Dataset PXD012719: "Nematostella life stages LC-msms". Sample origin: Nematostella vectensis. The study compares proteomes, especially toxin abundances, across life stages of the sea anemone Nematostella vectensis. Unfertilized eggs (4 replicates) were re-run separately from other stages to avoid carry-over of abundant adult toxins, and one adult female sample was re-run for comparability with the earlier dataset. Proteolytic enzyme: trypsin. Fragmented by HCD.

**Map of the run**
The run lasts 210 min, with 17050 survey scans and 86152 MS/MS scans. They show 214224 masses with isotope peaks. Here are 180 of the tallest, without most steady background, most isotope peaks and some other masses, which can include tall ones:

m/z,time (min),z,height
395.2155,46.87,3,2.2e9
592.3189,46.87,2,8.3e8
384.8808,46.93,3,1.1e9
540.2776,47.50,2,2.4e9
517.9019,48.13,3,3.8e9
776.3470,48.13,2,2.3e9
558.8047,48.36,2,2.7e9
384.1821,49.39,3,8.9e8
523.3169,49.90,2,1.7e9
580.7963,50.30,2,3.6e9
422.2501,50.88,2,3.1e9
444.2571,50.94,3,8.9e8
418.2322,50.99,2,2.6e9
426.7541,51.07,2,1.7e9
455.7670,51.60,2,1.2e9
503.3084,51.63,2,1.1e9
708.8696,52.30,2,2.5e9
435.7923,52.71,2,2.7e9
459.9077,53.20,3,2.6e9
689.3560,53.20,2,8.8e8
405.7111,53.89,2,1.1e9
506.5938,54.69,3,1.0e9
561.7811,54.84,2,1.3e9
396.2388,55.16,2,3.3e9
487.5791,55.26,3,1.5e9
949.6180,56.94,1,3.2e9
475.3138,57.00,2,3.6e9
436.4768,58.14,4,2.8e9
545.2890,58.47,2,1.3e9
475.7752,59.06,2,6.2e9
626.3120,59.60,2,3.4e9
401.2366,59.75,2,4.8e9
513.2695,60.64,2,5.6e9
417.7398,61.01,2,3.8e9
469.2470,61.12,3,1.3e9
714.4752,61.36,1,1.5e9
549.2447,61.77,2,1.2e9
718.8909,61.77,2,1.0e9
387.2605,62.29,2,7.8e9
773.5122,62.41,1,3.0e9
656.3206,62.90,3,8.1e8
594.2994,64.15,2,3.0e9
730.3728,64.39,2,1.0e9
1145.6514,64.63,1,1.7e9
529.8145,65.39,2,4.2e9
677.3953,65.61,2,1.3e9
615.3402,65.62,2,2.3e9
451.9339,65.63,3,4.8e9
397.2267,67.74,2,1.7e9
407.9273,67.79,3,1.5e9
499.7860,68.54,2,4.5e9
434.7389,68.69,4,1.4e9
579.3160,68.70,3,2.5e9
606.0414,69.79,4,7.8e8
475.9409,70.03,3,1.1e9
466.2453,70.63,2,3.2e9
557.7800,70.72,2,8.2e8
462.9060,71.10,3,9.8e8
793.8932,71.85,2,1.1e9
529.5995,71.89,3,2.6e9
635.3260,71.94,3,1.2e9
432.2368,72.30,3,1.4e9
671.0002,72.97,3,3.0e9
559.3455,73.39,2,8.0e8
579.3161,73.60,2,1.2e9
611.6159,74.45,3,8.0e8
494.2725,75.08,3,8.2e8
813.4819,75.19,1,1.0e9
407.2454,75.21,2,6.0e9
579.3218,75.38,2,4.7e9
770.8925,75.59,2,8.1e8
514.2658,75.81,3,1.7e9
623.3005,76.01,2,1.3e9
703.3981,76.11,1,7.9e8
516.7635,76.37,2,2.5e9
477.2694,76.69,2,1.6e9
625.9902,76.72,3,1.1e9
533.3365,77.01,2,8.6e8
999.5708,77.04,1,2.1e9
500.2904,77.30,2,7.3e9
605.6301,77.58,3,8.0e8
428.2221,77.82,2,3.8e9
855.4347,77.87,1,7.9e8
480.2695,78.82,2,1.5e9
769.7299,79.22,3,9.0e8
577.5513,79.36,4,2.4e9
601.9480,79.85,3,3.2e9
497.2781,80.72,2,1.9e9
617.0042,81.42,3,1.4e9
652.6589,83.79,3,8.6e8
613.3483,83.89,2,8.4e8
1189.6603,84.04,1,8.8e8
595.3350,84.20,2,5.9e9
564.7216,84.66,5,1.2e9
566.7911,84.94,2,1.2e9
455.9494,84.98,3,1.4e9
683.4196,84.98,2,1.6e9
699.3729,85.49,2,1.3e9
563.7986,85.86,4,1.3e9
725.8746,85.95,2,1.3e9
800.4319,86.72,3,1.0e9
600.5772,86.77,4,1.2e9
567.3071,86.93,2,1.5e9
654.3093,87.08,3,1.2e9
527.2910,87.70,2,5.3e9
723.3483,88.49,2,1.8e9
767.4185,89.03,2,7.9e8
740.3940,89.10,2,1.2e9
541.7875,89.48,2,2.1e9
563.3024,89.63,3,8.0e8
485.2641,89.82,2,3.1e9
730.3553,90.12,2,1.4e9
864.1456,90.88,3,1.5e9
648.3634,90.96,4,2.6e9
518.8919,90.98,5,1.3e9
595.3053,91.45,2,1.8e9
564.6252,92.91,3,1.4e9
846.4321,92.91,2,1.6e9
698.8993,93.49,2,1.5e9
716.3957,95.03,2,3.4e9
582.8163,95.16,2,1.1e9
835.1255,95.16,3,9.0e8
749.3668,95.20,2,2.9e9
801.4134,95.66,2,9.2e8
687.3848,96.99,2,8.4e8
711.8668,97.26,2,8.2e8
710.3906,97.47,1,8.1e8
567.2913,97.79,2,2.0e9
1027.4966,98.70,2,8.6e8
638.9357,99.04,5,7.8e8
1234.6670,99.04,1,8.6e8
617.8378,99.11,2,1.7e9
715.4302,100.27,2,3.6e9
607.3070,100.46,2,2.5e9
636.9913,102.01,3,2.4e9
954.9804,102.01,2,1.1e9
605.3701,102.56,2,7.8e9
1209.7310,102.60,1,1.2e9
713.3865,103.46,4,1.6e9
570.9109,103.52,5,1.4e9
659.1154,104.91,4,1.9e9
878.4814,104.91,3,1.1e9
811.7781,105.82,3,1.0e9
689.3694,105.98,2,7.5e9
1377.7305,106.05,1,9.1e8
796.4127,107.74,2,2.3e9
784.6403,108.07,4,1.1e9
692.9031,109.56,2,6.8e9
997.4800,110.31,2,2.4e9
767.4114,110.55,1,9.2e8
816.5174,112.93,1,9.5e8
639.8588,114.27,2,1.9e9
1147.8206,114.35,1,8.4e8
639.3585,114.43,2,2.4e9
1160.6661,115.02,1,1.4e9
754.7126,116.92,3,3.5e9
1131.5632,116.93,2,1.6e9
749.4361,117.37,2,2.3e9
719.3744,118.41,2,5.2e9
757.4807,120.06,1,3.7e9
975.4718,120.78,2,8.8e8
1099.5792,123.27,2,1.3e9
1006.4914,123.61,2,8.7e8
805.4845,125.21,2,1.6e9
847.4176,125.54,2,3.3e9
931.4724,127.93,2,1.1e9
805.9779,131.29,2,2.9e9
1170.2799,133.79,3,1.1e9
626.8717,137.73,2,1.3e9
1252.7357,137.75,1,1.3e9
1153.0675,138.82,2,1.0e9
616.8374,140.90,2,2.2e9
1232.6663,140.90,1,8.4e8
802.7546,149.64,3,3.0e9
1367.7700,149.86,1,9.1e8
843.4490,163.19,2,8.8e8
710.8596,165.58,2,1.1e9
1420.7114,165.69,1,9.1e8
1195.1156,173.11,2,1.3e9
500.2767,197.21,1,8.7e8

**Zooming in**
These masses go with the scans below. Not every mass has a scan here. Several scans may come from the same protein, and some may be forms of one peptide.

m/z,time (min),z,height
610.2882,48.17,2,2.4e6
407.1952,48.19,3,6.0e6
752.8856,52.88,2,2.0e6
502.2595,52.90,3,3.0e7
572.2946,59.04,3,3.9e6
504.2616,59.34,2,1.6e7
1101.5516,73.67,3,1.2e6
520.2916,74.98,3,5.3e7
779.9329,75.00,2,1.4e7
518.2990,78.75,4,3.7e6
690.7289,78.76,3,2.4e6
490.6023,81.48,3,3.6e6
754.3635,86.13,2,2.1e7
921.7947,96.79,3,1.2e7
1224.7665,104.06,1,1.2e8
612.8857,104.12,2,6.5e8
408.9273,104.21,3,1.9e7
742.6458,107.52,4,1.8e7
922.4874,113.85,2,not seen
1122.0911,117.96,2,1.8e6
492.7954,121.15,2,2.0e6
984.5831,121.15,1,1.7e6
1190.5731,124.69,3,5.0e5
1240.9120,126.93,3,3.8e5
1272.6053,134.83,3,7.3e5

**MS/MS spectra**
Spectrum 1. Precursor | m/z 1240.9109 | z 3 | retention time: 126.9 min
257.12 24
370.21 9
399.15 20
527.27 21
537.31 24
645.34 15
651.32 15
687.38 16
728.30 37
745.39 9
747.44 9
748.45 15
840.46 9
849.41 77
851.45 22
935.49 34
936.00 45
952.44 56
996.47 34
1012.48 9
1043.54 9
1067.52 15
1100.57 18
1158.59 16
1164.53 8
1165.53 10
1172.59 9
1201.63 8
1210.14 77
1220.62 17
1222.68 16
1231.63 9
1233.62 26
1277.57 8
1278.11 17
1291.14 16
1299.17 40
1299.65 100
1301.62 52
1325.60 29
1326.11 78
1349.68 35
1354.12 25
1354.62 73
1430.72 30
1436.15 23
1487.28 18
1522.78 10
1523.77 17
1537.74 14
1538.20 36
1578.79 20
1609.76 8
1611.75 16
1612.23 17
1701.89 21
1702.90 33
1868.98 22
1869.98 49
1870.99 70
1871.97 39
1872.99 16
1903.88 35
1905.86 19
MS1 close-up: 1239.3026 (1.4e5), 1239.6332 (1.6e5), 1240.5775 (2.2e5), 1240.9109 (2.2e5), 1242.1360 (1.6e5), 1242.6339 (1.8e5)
Interpreted peaks: 370.21 (b3+), 645.34 (b5+), 651.32 (y12++), 849.41 (y8+), 952.44 (y18++), 996.47 (y9+), 1012.48 (b8+), 1067.52 (y10+), 1164.53 (y22++), 1277.57 (y24++), 1301.62 (y12+), 1326.11 (y25++), 1354.12 (b25-NH3++), 1354.62 (y26++), 1436.15 (b26++), 1538.20 (y29++), 1611.75 (y30++), 1903.88 (y18+)
Leading candidate: LQQQFGFYGPPQ[+0.9840]GFGYPGPYGMPHAFPNGFMAGR picked at isotope +1, probability 85%

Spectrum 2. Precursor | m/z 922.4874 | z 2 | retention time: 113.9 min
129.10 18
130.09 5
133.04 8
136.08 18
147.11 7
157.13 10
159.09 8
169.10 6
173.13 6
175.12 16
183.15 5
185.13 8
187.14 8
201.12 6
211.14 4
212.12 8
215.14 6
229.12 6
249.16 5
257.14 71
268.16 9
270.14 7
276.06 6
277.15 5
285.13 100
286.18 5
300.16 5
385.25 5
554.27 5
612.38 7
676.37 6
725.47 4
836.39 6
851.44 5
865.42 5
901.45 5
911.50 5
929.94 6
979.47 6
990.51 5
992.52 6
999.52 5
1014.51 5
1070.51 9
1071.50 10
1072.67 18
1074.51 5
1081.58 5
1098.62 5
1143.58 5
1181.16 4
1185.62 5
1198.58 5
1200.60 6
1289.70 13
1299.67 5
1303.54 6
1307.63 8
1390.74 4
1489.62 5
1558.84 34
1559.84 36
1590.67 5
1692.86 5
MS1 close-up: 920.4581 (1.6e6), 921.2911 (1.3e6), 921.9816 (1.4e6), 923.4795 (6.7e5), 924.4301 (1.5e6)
Interpreted peaks: 129.10 (y1-H2O+), 130.09 (y1-NH3+), 136.08 (imm(Y)), 147.11 (y1+), 157.13 (internal AL-CO), 169.10 (internal PA), 183.15 (internal PL-CO), 185.13 (internal AL), 201.12 (internal LD-CO), 211.14 (internal PL), 229.12 (internal LD), 257.14 (a2+), 270.14 (internal PAT), 285.13 (b2+), 554.27 (b5+), 851.44 (y7+), 992.52 (b9+), 1289.70 (y11+), 1390.74 (y12+), 1558.84 (y14+), 1559.84 (y14+ M+1)
Leading candidate: HFPATPLLDYALEVEK picked at isotope +1, probability 80%

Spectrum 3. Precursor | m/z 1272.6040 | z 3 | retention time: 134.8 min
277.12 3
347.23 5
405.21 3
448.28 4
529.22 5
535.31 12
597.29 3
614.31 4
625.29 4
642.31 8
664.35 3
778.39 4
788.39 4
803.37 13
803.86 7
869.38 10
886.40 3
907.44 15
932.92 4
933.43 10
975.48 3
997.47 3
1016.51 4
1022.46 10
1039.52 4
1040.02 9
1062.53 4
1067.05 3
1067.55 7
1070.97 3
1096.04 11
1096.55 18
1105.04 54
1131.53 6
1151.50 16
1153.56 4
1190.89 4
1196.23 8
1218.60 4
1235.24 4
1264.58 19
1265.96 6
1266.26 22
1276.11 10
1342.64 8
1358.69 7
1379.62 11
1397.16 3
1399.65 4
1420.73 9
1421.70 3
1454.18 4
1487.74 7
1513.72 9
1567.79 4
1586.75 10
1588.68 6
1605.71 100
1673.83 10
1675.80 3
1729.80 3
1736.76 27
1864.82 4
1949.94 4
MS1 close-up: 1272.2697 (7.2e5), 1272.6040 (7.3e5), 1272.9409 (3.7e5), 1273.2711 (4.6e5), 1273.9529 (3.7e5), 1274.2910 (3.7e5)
Interpreted peaks: no assignments
Leading candidate: unassigned

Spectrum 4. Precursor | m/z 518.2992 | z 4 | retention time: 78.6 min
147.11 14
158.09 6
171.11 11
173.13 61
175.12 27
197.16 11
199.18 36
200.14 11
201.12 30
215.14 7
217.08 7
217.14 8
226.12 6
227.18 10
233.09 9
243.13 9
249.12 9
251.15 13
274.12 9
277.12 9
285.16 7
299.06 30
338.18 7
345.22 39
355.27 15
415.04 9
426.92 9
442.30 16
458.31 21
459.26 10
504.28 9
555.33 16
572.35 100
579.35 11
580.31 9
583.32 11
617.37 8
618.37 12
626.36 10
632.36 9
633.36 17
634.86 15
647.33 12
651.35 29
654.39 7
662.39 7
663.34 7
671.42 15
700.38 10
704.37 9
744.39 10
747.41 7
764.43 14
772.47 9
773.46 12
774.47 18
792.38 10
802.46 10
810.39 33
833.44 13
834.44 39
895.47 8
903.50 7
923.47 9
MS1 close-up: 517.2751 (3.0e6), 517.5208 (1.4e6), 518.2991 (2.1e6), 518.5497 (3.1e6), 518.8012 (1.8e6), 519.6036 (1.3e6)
Interpreted peaks: 158.09 (y1-NH3+), 175.12 (y1+), 285.16 (internal NIG), 345.22 (y3+), 355.27 (b3+), 442.30 (b4+), 458.31 (y4+), 555.33 (y5-NH3+), 572.35 (y5+), 626.36 (b12-NH3++), 634.86 (b12++), 654.39 (y6-NH3+), 671.42 (y6+), 700.38 (b13++), 802.46 (y7+)
Leading candidate: KIISPTGSKDLQMVNIGLR, probability 90%

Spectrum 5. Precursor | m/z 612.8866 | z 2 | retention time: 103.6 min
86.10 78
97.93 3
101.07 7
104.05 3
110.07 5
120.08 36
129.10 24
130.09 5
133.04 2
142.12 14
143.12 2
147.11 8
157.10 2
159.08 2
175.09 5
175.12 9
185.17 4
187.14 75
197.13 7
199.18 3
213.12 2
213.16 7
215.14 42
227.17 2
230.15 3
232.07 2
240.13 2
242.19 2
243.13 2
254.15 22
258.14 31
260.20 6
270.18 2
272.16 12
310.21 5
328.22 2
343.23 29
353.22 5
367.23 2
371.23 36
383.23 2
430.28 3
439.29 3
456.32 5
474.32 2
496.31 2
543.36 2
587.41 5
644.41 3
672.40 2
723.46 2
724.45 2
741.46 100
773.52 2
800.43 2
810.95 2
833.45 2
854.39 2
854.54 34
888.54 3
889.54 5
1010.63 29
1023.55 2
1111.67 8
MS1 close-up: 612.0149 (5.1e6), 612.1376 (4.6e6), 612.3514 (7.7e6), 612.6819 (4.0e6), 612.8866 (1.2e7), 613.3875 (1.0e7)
Interpreted peaks: 86.10 (imm(L/I)), 175.12 (y1+), 185.17 (internal VL-CO), 197.13 (internal VP), 213.16 (internal VL), 230.15 (internal KT), 242.19 (b2+), 310.21 (internal LVP), 343.23 (b3+), 371.23 (b7++), 439.29 (b4-NH3+), 456.32 (b4+), 741.46 (b7+), 854.54 (b8+), 1111.67 (y10+)
Leading candidate: LKTIDAVLVPR, probability 90%
Further peaks fit a co-eluting peptide: TIIKDNNFDSVITLIK (3+), giving 147.11 (y1+), 215.14 (b2+), 260.20 (y2+), 328.22 (b3+), 587.41 (y5+), 773.52 (y7+), 888.54 (y8+)

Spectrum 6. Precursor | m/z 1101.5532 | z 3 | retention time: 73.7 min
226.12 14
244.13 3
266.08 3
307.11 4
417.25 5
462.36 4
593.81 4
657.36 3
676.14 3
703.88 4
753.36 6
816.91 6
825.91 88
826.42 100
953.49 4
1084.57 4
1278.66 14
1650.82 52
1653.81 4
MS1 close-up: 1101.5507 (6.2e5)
Interpreted peaks: no assignments
Leading candidate: not identified

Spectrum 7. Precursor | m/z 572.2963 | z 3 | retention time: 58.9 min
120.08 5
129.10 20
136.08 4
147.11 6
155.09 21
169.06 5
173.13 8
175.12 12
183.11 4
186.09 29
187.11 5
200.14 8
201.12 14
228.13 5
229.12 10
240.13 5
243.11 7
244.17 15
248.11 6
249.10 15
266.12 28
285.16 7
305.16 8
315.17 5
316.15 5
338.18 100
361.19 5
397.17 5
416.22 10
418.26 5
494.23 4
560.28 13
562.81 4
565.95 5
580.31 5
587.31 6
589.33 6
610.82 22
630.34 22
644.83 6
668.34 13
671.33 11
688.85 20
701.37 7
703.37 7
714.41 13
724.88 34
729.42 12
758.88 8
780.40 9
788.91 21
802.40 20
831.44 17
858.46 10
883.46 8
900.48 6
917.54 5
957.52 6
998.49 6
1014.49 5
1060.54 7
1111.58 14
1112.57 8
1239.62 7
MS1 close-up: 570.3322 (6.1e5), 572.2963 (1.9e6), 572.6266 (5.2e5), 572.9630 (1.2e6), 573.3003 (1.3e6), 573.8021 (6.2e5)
Interpreted peaks: 136.08 (imm(Y)), 175.12 (y1+), 186.09 (internal GAG), 201.12 (internal ID-CO), 228.13 (internal VGA), 229.12 (internal ID), 248.11 (b2-H2O+), 249.10 (b2-NH3+), 266.12 (b2+), 285.16 (internal VGAG), 305.16 (y4++), 338.18 (y2+), 361.19 (b3-H2O+), 494.23 (b4+), 565.95 (precursor-H2O+++), 610.82 (y11++), 668.34 (y12++), 688.85 (b13++), 724.88 (y13++), 780.40 (y14-NH3++), 788.91 (y14++)
Leading candidate: HQIDVGAGVIDRDYR picked at isotope +1, probability 99%

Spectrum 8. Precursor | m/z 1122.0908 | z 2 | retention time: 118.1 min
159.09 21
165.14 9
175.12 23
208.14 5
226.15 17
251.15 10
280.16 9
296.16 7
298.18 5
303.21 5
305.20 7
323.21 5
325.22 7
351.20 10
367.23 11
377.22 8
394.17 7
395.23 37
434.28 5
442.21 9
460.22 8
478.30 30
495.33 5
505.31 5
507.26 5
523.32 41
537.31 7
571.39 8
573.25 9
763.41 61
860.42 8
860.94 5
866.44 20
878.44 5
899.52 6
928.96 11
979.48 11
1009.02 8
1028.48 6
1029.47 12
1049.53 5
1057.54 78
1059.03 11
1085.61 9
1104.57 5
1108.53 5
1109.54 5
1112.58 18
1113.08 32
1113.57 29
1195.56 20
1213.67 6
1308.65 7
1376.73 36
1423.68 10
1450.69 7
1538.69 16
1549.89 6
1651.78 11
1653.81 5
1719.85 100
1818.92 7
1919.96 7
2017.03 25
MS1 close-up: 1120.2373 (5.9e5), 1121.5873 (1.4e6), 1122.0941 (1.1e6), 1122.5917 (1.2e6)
Interpreted peaks: 159.09 (imm(W)), 175.12 (y1+), 208.14 (b2-H2O+), 226.15 (b2+), 280.16 (internal PTV-H2O), 296.16 (internal PPT), 298.18 (internal PTV), 305.20 (b3-H2O+), 323.21 (b3+), 395.23 (internal PPTV), 495.33 (a5+), 505.31 (b5-H2O+), 523.32 (b5+), 571.39 (y5+), 860.42 (y14++), 866.44 (b8+), 899.52 (y8+), 1009.02 (y17++), 1057.54 (y18++), 1085.61 (y9+), 1112.58 (precursor-H2O++), 1113.08 (precursor-NH3++), 1213.67 (y10+), 1376.73 (y11+), 1719.85 (y14+), 1818.92 (y15+), 1919.96 (y16+), 2017.03 (y17+)
Leading candidate: KPPTVPMDYQWAQELGLIR picked at isotope +1, probability 99%

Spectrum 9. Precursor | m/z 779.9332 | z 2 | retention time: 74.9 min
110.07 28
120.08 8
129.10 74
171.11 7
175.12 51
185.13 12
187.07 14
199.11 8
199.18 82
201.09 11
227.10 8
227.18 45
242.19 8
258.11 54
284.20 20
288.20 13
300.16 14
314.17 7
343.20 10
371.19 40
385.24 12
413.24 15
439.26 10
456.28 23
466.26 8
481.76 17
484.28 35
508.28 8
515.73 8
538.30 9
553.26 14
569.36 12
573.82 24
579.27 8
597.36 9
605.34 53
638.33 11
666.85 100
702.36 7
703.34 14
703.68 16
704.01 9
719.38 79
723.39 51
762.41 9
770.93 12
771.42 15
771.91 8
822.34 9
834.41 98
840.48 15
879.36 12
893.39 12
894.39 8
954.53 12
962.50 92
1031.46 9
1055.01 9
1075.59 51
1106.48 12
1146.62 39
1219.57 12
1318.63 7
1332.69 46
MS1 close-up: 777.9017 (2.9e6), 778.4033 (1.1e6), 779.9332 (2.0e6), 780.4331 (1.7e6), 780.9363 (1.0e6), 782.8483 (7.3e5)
Interpreted peaks: 171.11 (internal LG), 175.12 (y1+), 185.13 (internal AL), 187.07 (internal GE), 199.18 (a2+), 201.09 (internal EA), 227.18 (b2+), 242.19 (internal LK), 258.11 (internal GEA), 284.20 (b3+), 288.20 (y2+), 300.16 (internal LGE), 314.17 (internal EAL), 371.19 (internal LGEA), 385.24 (a4+), 413.24 (b4+), 456.28 (a5+), 466.26 (b5-H2O+), 481.76 (y8++), 484.28 (b5+), 538.30 (y9++), 569.36 (a6+), 573.82 (y10++), 597.36 (b6+), 605.34 (y5+), 638.33 (y11++), 666.85 (y12++), 702.36 (y6-NH3+), 719.38 (y6+), 723.39 (y13++), 770.93 (precursor-H2O++), 771.42 (precursor-NH3++), 834.41 (y7+), 840.48 (b8+), 954.53 (b9+), 962.50 (y8+), 1075.59 (y9+), 1146.62 (y10+), 1332.69 (y12+)
Leading candidate: LLGEALKDNPGYLR, probability 99%

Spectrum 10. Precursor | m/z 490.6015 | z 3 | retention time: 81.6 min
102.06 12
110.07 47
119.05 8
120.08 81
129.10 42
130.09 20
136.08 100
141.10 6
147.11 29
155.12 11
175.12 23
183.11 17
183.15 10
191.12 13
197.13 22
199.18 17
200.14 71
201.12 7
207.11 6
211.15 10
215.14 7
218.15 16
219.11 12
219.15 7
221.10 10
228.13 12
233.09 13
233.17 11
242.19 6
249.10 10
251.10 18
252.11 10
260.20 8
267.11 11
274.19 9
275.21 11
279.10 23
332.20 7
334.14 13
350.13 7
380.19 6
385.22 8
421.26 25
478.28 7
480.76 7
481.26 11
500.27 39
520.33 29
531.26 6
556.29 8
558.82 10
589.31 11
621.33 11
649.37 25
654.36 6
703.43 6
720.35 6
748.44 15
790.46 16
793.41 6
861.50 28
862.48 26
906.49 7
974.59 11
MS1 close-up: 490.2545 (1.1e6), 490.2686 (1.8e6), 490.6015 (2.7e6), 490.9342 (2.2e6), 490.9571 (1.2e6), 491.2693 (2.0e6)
Interpreted peaks: 102.06 (imm(E)), 110.07 (imm(H)), 120.08 (imm(F)), 175.12 (y1+), 200.14 (a2+), 228.13 (b2+), 274.19 (y2+), 380.19 (internal IEH), 421.26 (y3+), 500.27 (y8++), 520.33 (y4+), 589.31 (b5-H2O+), 621.33 (y10++), 649.37 (y5+), 748.44 (y6+), 862.48 (y7+)
Leading candidate: NLIEHNVEVFVR picked at isotope +1, probability 99%

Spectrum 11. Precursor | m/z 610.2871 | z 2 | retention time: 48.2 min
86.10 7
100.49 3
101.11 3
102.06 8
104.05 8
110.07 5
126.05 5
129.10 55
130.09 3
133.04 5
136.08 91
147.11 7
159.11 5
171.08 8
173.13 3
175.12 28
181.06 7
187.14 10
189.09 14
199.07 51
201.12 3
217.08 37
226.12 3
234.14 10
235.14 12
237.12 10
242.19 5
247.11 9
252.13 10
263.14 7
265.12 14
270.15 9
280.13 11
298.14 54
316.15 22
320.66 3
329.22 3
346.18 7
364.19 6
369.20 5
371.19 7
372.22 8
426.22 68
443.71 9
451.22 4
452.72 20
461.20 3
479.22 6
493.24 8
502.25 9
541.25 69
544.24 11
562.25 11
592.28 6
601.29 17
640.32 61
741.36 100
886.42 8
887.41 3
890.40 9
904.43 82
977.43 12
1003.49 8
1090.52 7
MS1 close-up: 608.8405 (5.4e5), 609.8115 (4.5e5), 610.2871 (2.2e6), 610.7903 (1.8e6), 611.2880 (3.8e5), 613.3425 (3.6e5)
Interpreted peaks: 102.06 (a1+), 110.07 (imm(H)), 136.08 (imm(Y)), 173.13 (internal TV-CO), 175.12 (y1+), 189.09 (a2+), 199.07 (b2-H2O+), 201.12 (internal TV), 217.08 (b2+), 235.14 (internal VY-CO), 237.12 (internal YT-CO), 247.11 (internal YT-H2O), 263.14 (internal VY), 265.12 (internal YT), 298.14 (b3-H2O+), 316.15 (b3+), 320.66 (y6++), 346.18 (internal VYT-H2O), 364.19 (internal VYT), 369.20 (y3+), 371.19 (y7++), 426.22 (y4+), 443.71 (y8-H2O++), 451.22 (a4+), 452.72 (y8++), 461.20 (b4-H2O+), 479.22 (b4+), 493.24 (y9-H2O++), 502.25 (y9++), 541.25 (y5+), 562.25 (b5-H2O+), 601.29 (precursor-H2O++), 640.32 (y6+), 741.36 (y7+), 886.42 (y8-H2O+), 887.41 (y8-NH3+), 904.43 (y8+), 1003.49 (y9+), 1090.52 (y10+)
Leading candidate: ESVYTVDGGHR, probability 99%

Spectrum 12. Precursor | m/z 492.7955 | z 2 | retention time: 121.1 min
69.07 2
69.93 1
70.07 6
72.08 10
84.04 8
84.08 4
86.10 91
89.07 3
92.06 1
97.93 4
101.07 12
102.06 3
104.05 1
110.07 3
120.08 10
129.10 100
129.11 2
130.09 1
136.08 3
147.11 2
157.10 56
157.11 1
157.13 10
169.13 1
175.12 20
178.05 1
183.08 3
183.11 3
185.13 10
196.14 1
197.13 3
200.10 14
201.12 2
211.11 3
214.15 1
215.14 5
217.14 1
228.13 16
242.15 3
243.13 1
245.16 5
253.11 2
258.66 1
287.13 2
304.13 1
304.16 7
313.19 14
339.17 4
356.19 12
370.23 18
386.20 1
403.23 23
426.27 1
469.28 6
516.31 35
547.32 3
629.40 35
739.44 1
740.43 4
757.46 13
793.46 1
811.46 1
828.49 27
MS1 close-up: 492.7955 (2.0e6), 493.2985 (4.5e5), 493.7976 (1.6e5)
Interpreted peaks: 72.08 (imm(V)), 84.04 (imm(E-H2O)), 86.10 (imm(L/I)), 101.07 (imm(Q)), 102.06 (imm(E)), 129.10 (a1+), 157.10 (b1+), 157.11 (y1-H2O+), 175.12 (y1+), 200.10 (internal AQ), 214.15 (internal QL-CO), 228.13 (b2+), 242.15 (internal QL), 258.66 (y4++), 287.13 (y2-NH3+), 304.16 (y2+), 313.19 (internal AQL), 339.17 (b3-NH3+), 356.19 (b3+), 370.23 (y6-H2O++), 386.20 (y3-NH3+), 403.23 (y3+), 426.27 (internal AQLI), 469.28 (b4+), 516.31 (y4+), 629.40 (y5+), 739.44 (y6-H2O+), 740.43 (y6-NH3+), 757.46 (y6+), 811.46 (y7-NH3+), 828.49 (y7+)
Leading candidate: [+43.0058]-IAQLIVER, probability 85%

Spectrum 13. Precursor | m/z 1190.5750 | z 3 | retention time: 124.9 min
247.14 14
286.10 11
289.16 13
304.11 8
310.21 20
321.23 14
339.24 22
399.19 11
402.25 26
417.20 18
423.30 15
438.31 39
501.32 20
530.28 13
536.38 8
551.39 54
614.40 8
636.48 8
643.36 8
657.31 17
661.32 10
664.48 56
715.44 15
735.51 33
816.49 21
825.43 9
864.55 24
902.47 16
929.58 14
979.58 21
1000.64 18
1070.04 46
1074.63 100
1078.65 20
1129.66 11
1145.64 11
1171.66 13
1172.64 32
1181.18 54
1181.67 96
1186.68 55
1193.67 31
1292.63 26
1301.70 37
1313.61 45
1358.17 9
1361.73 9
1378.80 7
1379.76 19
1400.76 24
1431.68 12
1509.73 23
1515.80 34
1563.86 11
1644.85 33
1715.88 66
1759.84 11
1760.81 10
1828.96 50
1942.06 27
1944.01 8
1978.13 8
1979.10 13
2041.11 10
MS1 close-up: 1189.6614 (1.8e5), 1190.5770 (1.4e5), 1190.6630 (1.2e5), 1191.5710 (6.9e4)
Interpreted peaks: 247.14 (b2+), 657.31 (y11++), 1292.63 (y22++), 1313.61 (y11+), 1358.17 (y23++), 1431.68 (y24++), 1509.73 (y13+), 1759.84 (y15+)
Leading candidate: VFLC[+57.0215]SVFMPVC[+57.0215]VQQISYPVPPC[+57.0215]HSLC[+57.0215]TSVR picked at isotope +2, probability 60%

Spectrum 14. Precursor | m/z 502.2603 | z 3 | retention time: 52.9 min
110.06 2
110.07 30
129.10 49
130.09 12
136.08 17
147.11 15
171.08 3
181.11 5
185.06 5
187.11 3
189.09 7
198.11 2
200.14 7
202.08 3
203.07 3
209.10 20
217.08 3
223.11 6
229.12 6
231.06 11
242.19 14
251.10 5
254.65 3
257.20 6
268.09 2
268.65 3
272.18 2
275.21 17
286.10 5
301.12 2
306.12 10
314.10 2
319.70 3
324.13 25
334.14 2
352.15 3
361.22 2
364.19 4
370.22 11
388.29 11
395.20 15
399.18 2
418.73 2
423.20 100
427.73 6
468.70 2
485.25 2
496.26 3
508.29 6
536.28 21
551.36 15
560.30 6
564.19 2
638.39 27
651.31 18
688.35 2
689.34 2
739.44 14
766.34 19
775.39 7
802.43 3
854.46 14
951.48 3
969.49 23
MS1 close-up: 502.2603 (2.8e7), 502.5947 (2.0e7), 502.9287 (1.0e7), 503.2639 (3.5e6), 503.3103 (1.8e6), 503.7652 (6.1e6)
Interpreted peaks: 110.07 (imm(H)), 129.10 (y1-H2O+), 130.09 (y1-NH3+), 136.08 (imm(Y)), 147.11 (y1+), 171.08 (internal TS-H2O), 181.11 (a2+), 189.09 (internal TS), 203.07 (internal DD-CO), 209.10 (b2+), 217.08 (internal DT), 223.11 (internal SY-CO), 229.12 (internal ID), 231.06 (internal DD), 242.19 (internal LK), 251.10 (internal SY), 257.20 (y2-H2O+), 268.65 (b5++), 275.21 (y2+), 306.12 (b3-H2O+), 319.70 (y5++), 324.13 (b3+), 334.14 (internal TSY-H2O), 352.15 (internal TSY), 361.22 (y6-H2O++), 364.19 (internal SYL), 370.22 (y6++), 388.29 (y3+), 395.20 (a4+), 418.73 (y7-H2O++), 423.20 (b4+), 427.73 (y7++), 468.70 (b9-H2O++), 485.25 (y8++), 496.26 (precursor-H2O+++), 508.29 (a5+), 536.28 (b5+), 551.36 (y4+), 638.39 (y5+), 651.31 (b6+), 739.44 (y6+), 766.34 (b7+), 854.46 (y7+), 951.48 (y8-H2O+), 969.49 (y8+)
Leading candidate: HADVIDDTSYLKK, probability 99%

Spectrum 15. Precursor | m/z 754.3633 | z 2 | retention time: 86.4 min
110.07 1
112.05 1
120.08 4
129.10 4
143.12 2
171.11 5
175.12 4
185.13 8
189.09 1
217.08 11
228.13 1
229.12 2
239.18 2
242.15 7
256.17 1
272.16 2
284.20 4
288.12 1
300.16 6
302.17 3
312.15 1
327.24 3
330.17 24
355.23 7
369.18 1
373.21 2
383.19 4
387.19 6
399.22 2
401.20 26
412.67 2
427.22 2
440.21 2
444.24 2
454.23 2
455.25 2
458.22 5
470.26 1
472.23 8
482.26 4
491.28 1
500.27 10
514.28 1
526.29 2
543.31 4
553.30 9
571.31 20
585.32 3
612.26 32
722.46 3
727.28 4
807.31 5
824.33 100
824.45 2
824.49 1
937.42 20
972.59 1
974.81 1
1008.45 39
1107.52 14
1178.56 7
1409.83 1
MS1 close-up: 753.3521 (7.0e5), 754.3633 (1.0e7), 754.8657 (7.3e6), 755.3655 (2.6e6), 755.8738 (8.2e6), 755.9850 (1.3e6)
Interpreted peaks: 143.12 (internal AV-CO), 171.11 (internal AV), 175.12 (y1+), 185.13 (internal IA), 189.09 (a2+), 217.08 (b2+), 229.12 (internal DI), 242.15 (internal AVA), 284.20 (internal IAV), 300.16 (internal DIA), 302.17 (a3+), 312.15 (b3-H2O+), 330.17 (b3+), 355.23 (internal IAVA), 383.19 (b4-H2O+), 399.22 (internal DIAV), 401.20 (b4+), 412.67 (y7++), 482.26 (b5-H2O+), 500.27 (b5+), 543.31 (a6+), 553.30 (b6-H2O+), 571.31 (b6+), 612.26 (y5+), 727.28 (y6+), 807.31 (y7-NH3+), 824.33 (y7+), 937.42 (y8+), 1008.45 (y9+), 1107.52 (y10+), 1178.56 (y11+)
Leading candidate: TDIAVAIPDGC[+57.0215]YGR, probability 99%

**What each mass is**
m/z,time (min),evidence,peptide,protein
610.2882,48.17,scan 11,ESVYTVDGGHR,Prohibitin (A7S1L7)
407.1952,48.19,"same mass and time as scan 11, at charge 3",ESVYTVDGGHR,Prohibitin (A7S1L7)
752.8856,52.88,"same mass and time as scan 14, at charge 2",HADVIDDTSYLKK,Prohibitin (A7S1L7)
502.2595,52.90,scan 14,HADVIDDTSYLKK,Prohibitin (A7S1L7)
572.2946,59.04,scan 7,HQIDVGAGVIDRDYR picked at isotope +1,Deoxyuridine 5'-triphosphate nucleotidohydrolase (A7RPL3)
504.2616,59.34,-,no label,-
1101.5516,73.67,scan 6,no label,-
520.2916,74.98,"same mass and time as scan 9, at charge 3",LLGEALKDNPGYLR,Prohibitin (A7S1L7)
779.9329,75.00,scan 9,LLGEALKDNPGYLR,Prohibitin (A7S1L7)
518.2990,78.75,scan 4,KIISPTGSKDLQMVNIGLR,Prohibitin (A7S1L7)
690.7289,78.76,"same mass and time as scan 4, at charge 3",KIISPTGSKDLQMVNIGLR,Prohibitin (A7S1L7)
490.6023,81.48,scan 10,NLIEHNVEVFVR picked at isotope +1,ATP-citrate synthase (A7SFA3)
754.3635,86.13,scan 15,TDIAVAIPDGC[+57.0215]YGR,Deoxyuridine 5'-triphosphate nucleotidohydrolase (A7RPL3)
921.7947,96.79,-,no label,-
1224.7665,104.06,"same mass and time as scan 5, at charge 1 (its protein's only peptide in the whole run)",LKTIDAVLVPR,Uncharacterized protein (A7S834) (rests on one peptide)
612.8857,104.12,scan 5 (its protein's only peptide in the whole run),LKTIDAVLVPR,Uncharacterized protein (A7S834) (rests on one peptide)
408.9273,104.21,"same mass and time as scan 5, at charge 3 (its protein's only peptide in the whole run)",LKTIDAVLVPR,Uncharacterized protein (A7S834) (rests on one peptide)
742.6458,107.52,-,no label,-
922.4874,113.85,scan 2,HFPATPLLDYALEVEK picked at isotope +1 (uncertain),"ATP-citrate synthase (A7SFA3), if the peptide is right"
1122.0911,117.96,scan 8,KPPTVPMDYQWAQELGLIR picked at isotope +1,ATP-citrate synthase (A7SFA3)
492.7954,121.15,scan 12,[+43.0058]-IAQLIVER,Deoxyuridine 5'-triphosphate nucleotidohydrolase (A7RPL3)
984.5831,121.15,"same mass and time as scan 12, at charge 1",[+43.0058]-IAQLIVER,Deoxyuridine 5'-triphosphate nucleotidohydrolase (A7RPL3)
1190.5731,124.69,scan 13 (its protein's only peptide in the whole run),VFLC[+57.0215]SVFMPVC[+57.0215]VQQISYPVPPC[+57.0215]HSLC[+57.0215]TSVR picked at isotope +2 (uncertain),"Secreted frizzled related protein 1/5-like protein (A0A1C9KCY4), if the peptide is right (rests on one peptide)"
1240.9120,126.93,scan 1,LQQQFGFYGPPQ[+0.9840]GFGYPGPYGMPHAFPNGFMAGR picked at isotope +1,K Homology domain-containing protein (A7S1C6)
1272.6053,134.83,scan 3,no label,-

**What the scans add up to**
- Scans 4, 9, 11 and 14: 4 peptides of Prohibitin (NEMVEDRAFT_v1g242223, A7S1L7). These scans cover residues 38-48, 88-106, 236-249 and 283-295 of its 297 residues.
- Scans 7, 12 and 15: 3 peptides of Deoxyuridine 5'-triphosphate nucleotidohydrolase (NEMVEDRAFT_v1g239804, A7RPL3). These scans cover residues 67-80, 91-105 and 128-135 of its 162 residues.
- Scans 8 and 10: 2 peptides of ATP-citrate synthase (NEMVEDRAFT_v1g211386, A7SFA3). These scans cover residues 358-369 and 798-816 of its 1089 residues. Scan 2 may belong here too.